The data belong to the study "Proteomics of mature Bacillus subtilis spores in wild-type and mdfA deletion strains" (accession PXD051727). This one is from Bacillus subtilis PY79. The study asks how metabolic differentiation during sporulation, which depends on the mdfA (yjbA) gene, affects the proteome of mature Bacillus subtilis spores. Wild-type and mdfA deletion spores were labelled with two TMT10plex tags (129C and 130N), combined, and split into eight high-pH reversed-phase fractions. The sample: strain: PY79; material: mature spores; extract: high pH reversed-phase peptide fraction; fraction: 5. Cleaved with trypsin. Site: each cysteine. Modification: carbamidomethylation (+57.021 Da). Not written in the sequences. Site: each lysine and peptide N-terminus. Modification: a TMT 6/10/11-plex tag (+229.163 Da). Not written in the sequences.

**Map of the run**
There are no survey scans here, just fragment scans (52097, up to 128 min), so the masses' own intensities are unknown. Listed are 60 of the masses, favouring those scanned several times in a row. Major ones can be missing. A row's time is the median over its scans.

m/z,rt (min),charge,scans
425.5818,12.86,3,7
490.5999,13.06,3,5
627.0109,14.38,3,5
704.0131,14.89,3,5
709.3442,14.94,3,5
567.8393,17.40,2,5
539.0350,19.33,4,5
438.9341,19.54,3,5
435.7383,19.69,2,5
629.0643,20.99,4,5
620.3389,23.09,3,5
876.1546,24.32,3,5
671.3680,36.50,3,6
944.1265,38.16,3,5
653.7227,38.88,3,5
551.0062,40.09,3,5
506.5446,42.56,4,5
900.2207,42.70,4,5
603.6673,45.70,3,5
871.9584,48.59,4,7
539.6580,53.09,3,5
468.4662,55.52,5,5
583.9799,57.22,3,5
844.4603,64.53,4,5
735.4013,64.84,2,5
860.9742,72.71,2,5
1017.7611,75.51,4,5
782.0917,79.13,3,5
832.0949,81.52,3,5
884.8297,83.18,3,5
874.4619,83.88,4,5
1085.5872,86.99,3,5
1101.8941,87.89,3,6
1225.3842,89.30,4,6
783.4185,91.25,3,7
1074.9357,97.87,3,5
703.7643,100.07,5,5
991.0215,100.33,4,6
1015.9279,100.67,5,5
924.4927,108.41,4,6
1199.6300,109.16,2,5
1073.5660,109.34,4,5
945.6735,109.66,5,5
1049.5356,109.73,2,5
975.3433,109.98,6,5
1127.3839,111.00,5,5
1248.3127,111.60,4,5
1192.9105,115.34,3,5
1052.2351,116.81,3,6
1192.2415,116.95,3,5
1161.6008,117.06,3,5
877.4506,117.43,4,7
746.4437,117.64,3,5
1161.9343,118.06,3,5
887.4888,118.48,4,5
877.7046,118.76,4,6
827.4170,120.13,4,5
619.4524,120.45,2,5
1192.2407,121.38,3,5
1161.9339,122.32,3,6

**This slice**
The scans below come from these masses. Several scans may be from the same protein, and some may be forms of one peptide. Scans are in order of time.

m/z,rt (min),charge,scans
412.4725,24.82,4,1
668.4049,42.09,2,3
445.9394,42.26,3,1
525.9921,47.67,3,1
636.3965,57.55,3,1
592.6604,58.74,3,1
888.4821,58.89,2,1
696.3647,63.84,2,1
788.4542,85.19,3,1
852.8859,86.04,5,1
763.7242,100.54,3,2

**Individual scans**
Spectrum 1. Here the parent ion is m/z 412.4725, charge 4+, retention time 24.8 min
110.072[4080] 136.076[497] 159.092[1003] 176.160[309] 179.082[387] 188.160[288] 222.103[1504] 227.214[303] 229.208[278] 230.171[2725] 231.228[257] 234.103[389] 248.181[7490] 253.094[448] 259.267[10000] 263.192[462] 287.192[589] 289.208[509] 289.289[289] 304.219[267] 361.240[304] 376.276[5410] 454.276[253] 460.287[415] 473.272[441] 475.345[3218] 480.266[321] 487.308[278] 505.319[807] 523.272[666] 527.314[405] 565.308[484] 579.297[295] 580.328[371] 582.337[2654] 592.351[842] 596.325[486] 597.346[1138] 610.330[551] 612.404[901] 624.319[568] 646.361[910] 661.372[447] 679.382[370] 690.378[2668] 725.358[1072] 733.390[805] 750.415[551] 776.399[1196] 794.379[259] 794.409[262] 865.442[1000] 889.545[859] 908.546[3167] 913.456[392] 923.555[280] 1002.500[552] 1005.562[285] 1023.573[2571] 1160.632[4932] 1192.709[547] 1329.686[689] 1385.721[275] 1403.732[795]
Possible sequences: unassigned

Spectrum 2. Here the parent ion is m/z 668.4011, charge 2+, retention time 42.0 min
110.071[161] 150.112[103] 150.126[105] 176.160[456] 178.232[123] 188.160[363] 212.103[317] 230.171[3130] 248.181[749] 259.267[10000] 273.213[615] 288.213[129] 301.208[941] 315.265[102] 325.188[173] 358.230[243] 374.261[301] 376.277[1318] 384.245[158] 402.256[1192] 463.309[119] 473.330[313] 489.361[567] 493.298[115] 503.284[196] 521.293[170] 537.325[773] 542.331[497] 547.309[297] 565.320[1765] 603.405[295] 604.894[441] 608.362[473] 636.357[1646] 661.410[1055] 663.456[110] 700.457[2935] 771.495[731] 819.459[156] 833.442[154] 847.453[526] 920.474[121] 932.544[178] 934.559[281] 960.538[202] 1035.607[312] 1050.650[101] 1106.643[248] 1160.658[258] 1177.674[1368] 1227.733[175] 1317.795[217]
Possible sequences:
#1 ATYAPNIK (90%)
Protein: Methionyl-tRNA formyltransferase (fmt, P94463)
Fragment assignments: whole tag 230.171, y4 700.457, b3 565.320, b4 636.357, y1 376.277, b2 402.256, b1 301.208, a3 537.325, y5 771.495, a1 273.213, y2 489.361, b6 847.453, a4 608.362, y7 1035.607, a2 374.261, b3-H2O 547.309, y3 603.405, y6 934.559, b7 960.538, a7 932.544, int PNI 325.188, b2-H2O 384.245, a6 819.459

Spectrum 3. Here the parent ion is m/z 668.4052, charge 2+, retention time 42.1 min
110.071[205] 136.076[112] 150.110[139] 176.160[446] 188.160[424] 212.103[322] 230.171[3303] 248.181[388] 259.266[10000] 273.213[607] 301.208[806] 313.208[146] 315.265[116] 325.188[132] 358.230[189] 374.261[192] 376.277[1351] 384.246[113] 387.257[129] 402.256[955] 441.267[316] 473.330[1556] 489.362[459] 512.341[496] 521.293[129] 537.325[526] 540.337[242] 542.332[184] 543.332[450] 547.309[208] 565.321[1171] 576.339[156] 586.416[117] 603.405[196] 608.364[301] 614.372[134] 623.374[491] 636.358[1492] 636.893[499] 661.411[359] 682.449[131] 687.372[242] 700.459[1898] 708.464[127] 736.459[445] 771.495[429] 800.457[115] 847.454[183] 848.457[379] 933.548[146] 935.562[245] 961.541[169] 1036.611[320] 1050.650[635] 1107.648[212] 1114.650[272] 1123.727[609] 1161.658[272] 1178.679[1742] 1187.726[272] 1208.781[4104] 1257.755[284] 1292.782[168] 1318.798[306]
Same precursor as scan 2 and at about the same time. The peaks in common include that scan's b3, b4, b6, y1, y2, y3, y4 and y5.
Possible sequences:
#1 ATYAPNIK (99%)
Protein: Methionyl-tRNA formyltransferase (fmt, P94463)
Fragment assignments: whole tag 230.171, y4 700.459, b4 636.358, y1 376.277, b3 565.321, b2 402.256, b1 301.208, a1 273.213, a3 537.325, y2 489.362, y5 771.495, a4 608.364, b3-H2O 547.309, y3 603.405, a2 374.261, b6 847.454, int PNI 325.188, y4-H2O 682.449, b2-H2O 384.246, imm Y 136.076

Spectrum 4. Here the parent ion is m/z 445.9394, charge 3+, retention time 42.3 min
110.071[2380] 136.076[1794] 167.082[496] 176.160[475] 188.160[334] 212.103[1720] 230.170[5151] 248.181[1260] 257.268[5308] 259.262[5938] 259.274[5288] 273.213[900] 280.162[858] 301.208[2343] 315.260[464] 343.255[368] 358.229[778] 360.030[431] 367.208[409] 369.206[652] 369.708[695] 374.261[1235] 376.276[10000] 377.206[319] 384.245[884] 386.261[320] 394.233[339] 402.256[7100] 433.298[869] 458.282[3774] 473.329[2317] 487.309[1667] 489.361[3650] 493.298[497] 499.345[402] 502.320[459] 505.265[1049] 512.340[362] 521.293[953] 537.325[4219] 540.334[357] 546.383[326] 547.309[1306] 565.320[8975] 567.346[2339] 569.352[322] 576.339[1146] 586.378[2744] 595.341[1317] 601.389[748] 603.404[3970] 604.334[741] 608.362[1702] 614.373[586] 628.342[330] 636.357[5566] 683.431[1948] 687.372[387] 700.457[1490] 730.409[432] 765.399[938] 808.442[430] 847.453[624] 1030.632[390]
The same neutral mass as scan 3, at another charge and at about the same time. Shared peaks include scan 3's b2, b3, b4, b6, y1, y2, y3 and y4.
Possible sequences:
#1 ATYAPNIK (99%)
Protein: Methionyl-tRNA formyltransferase (fmt, P94463)
Fragment assignments: y1 376.276, b3 565.320, b2 402.256, b4 636.357, whole tag 230.170, a3 537.325, y3 603.404, y2 489.361, y3-NH3 586.378, b1 301.208, y4-NH3 683.431, imm Y 136.076, int PN 212.103, a4 608.362, y4 700.457, b3-H2O 547.309, a2 374.261, a1 273.213, b2-H2O 384.245, b6 847.453

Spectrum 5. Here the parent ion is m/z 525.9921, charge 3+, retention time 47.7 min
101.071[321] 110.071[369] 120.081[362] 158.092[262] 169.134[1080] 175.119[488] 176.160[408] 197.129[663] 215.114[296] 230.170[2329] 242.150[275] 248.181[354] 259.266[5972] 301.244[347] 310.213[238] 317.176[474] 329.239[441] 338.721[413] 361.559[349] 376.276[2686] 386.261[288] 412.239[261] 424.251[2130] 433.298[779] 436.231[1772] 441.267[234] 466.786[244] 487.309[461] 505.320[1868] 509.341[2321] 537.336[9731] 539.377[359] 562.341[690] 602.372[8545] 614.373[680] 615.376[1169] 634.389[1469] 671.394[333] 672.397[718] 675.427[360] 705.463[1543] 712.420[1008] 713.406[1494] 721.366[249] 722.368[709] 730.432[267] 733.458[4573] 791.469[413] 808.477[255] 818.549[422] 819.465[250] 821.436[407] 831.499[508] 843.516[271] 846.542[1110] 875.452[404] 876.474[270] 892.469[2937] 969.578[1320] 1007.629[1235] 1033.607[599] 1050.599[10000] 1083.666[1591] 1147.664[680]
Possible sequences:
#1 HGIPVLQPEK (99%)
Protein: Methionyl-tRNA formyltransferase (fmt, P94463)
Fragment assignments: b3 537.336, y3 602.372, b5 733.458, y1 376.276, whole tag 230.170, a3 509.341, b2 424.251, y2 505.320, a5 705.463, y4-NH3 713.406, b4 634.389, b6 846.542, int PV-CO 169.134, y4-H2O 712.420, int PV 197.129, y2-H2O 487.309, a6 818.549, imm H 110.071, imm Q 101.071, int LQ 242.150, y5 843.516, y4 730.432, int IPV 310.213

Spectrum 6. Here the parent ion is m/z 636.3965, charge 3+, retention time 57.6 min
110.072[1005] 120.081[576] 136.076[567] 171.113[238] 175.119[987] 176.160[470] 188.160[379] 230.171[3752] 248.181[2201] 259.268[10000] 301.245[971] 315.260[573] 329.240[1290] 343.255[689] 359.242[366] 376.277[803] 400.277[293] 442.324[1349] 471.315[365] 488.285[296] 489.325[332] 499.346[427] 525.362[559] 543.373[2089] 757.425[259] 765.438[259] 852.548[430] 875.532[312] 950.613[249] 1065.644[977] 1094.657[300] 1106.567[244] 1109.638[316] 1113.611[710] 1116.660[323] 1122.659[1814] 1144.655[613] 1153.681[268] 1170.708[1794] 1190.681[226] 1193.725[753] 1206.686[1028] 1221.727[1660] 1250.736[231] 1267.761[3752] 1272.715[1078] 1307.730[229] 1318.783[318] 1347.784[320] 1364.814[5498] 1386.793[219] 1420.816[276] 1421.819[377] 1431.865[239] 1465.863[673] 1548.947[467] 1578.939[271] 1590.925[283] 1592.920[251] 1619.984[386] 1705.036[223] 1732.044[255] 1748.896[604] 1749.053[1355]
Possible sequences:
#1 VLTPPPVKEEALR (99%)
Protein: Methionyl-tRNA formyltransferase (fmt, P94463)
Fragment assignments: y10 1364.814, whole tag 230.171, y9 1267.761, b3 543.373, y8 1170.708, b2 442.324, b1 329.240, y1 175.119, a1 301.245, y11 1465.863, b3-H2O 525.362, b10 1548.947, b11 1619.984, y3 359.242, y10-NH3 1347.784, y4 488.285, y12 1578.939, y8-NH3 1153.681, y9-NH3 1250.736

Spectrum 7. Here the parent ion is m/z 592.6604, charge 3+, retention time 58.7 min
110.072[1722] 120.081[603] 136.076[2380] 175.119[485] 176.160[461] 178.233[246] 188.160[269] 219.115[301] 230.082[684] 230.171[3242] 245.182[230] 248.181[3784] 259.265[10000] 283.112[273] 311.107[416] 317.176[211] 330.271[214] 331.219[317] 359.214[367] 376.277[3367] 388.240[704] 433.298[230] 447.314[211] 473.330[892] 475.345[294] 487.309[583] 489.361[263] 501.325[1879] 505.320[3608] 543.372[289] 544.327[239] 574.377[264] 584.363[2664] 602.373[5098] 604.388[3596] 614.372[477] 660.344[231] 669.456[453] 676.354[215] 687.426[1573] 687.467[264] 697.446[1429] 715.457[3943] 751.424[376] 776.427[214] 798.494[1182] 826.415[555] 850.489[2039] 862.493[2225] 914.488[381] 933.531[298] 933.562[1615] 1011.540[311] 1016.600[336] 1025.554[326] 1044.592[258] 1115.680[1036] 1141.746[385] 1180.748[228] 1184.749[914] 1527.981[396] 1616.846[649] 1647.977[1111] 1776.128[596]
Possible sequences:
#1 TGITIM[Oxidation]YM[Oxidation]VEK (99%)
Protein: Methionyl-tRNA formyltransferase (fmt, P94463)
Fragment assignments: b4 602.373, b5 715.457, y2 505.320, y3 604.388, y1 376.277, whole tag 230.171, b4-H2O 584.363, imm Y 136.076, b6 862.493, y5-CH4SO 850.489, b3 501.325, y4-CH4SO 687.426, b5-H2O 697.446, b6-CH4SO 798.494, a3 473.330, b2 388.240, y2-H2O 487.309, int M[Oxidation]Y 311.107, y5 914.488, y4 751.424, b7 1025.554, b1 331.219, int M[Oxidation]Y-CO 283.112, a4 574.377, a5 687.467

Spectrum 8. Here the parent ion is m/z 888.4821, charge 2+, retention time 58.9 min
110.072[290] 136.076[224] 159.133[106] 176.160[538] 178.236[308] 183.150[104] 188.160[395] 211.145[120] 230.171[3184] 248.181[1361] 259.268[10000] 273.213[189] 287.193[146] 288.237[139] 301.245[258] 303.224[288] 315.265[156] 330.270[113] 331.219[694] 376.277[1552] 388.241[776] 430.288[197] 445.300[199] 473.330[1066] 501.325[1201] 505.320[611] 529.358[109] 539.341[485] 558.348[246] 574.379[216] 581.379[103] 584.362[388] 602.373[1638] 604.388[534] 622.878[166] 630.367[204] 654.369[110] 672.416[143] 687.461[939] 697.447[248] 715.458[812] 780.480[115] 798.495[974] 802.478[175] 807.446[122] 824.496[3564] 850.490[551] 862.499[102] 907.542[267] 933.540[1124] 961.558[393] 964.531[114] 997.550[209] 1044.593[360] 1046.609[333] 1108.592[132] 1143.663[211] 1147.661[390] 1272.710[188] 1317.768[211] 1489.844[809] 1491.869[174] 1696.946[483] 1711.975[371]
The same neutral mass as scan 7, at another charge and at about the same time. The peaks in common include that scan's b2, b3, b4, b5, b6, y1, y2 and y3.
Possible sequences:
#1 TGITIM[Oxidation]YM[Oxidation]VEK (90%)
Protein: Methionyl-tRNA formyltransferase (fmt, P94463)
Fragment assignments: whole tag 230.171, b4 602.373, y1 376.277, b3 501.325, a3 473.330, b6-CH4SO 798.495, a5 687.461, b5 715.458, b2 388.241, b1 331.219, y2 505.320, y5-CH4SO 850.490, y3 604.388, b7-CH4SO 961.558, b4-H2O 584.362, a1 303.224, b5-H2O 697.447, imm Y 136.076, a4 574.379, b8-CH4SO 1108.592, b6 862.499

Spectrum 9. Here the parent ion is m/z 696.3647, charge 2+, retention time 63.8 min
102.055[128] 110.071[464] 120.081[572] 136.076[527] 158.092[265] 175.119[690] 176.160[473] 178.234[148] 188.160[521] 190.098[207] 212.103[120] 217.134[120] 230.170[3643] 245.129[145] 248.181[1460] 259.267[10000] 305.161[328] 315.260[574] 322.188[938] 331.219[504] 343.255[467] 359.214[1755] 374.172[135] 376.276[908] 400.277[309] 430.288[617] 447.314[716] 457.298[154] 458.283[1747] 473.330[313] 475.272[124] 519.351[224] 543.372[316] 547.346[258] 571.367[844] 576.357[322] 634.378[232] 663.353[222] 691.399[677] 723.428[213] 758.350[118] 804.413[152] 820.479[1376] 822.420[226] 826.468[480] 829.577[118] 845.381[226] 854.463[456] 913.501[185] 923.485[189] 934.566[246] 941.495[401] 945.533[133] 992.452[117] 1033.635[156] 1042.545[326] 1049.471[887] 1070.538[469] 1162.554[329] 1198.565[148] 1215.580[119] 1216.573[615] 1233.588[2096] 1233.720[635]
Possible sequences:
#1 LGFSGYSEFR (99%)
Protein: HTH-type transcriptional regulator GlvR (glvR, P54717)
Fragment assignments: whole tag 230.170, y2 322.188, y9 1049.471, y1 175.119, b5 691.399, a1 315.260, imm F 120.081, imm Y 136.076, a6 826.468, b8 1070.538, b1 343.255, b6 854.463, b7 941.495, y2-NH3 305.161, a8 1042.545, b2 400.277, y1-NH3 158.092, b3 547.346, b4 634.378, y7 845.381, a3 519.351, b7-H2O 923.485, a7 913.501, imm E 102.055, y6 758.350, y8 992.452
Likely co-fragmented peptide: EVLPFEAK, charge 2, m/z 695.92; its peaks: y1 376.276, y2 447.314, b2 458.283, b3 571.367, y3 576.357, y4 723.428, y5 820.479

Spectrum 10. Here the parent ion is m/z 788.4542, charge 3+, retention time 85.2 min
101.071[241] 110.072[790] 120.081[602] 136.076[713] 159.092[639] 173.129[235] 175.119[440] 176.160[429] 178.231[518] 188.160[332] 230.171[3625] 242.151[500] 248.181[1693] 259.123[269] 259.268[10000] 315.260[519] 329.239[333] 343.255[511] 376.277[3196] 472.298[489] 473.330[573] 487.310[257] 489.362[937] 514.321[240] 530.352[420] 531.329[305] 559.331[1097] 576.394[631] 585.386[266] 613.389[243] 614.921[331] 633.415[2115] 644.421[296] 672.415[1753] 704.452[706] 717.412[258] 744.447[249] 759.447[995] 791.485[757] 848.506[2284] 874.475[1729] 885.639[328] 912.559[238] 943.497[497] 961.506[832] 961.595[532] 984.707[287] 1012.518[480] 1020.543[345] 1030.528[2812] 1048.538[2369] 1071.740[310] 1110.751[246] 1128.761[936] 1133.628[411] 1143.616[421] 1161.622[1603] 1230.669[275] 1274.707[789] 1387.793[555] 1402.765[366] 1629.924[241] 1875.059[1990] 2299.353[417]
Possible sequences:
#1 LESISN[Deamidated]SSILQIGSAGSIK (99%)
Protein: Probable spore germination protein GerPB (gerPB, O06720)
Fragment assignments: whole tag 230.171, y1 376.277, b8-H2O 1030.528, b8 1048.538, y7 848.506, y4 633.415, b4 672.415, b6 874.475, b9 1161.622, b3 559.331, b5 759.447, y2 489.362, b7 961.506, b10 1274.707, y6 791.485, y5 704.452, y3 576.394, y8 961.595, a1 315.260, b1 343.255, int LQ 242.151, b7-H2O 943.497, b2 472.298, b9-H2O 1143.616, a9 1133.628, b11 1402.765, a8 1020.543, a4 644.421, imm Q 101.071

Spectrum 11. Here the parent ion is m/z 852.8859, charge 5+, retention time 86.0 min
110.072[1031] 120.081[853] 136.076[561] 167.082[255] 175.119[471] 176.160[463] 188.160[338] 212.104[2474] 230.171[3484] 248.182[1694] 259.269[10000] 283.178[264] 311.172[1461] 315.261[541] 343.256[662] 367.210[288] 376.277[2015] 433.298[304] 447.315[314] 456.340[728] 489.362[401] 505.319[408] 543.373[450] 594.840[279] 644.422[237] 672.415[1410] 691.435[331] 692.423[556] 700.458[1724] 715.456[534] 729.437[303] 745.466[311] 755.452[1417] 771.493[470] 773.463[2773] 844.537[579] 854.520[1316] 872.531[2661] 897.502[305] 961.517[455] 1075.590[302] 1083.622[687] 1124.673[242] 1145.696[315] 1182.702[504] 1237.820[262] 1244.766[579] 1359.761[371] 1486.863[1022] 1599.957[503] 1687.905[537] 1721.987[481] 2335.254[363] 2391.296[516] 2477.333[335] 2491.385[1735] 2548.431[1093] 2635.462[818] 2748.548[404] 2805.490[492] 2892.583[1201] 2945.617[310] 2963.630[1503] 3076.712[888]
Possible sequences:
#1 LLSETVPNVIAGSISPEKQDEEKATYAPNIK as its M+2 isotope (99%)
Protein: Methionyl-tRNA formyltransferase (fmt, P94463)
Fragment assignments: whole tag 230.171, b5 773.463, b6 872.531, int PN 212.104, y1 376.277, y4 700.458, y21 2963.630, int VPN 311.172, b5-H2O 755.452, b4 672.415, b6-H2O 854.520, y20 2892.583, y16 2548.431, y22 3076.712, y17 2635.462, b2 456.340, b8 1083.622, b1 343.256, a6 844.537, imm Y 136.076, a1 315.261, b9 1182.702, y11 1721.987, y5 771.493, b3 543.373, y18 2748.548, y2 489.362, a5 745.466, y21-H2O 2945.617, a4 644.422

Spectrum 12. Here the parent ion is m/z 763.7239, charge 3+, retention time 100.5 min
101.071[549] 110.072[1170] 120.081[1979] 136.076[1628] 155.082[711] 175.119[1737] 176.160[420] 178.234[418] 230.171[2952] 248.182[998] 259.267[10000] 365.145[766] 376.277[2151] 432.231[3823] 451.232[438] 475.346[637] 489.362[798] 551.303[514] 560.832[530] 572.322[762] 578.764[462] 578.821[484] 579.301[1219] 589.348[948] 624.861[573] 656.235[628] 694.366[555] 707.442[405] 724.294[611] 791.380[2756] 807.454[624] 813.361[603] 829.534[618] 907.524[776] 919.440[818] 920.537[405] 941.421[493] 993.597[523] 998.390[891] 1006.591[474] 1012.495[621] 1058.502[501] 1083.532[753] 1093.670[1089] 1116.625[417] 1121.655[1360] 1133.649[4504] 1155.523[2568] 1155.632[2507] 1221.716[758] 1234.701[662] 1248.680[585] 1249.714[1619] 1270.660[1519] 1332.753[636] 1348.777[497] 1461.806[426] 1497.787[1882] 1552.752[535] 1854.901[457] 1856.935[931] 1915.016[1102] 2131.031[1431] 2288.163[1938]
Possible sequences: unknown

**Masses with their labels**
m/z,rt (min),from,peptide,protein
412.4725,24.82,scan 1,unknown,-
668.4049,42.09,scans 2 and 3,ATYAPNIK,fmt
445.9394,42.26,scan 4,ATYAPNIK,fmt
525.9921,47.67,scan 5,HGIPVLQPEK,fmt
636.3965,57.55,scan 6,VLTPPPVKEEALR,fmt
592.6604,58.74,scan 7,TGITIM[Oxidation]YM[Oxidation]VEK,fmt
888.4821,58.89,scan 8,TGITIM[Oxidation]YM[Oxidation]VEK,fmt
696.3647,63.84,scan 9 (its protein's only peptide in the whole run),LGFSGYSEFR,glvR (rests on one peptide)
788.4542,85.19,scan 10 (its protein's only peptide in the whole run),LESISN[Deamidated]SSILQIGSAGSIK,gerPB (rests on one peptide)
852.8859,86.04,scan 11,LLSETVPNVIAGSISPEKQDEEKATYAPNIK as its M+2 isotope,fmt
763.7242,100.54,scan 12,unknown,-

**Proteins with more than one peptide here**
- Scans 2, 3, 4, 5, 6, 7, 8 and 11: 5 peptides of Methionyl-tRNA formyltransferase (fmt, P94463). These scans cover residues 43-65, 132-142 and 176-206 of its 317 residues.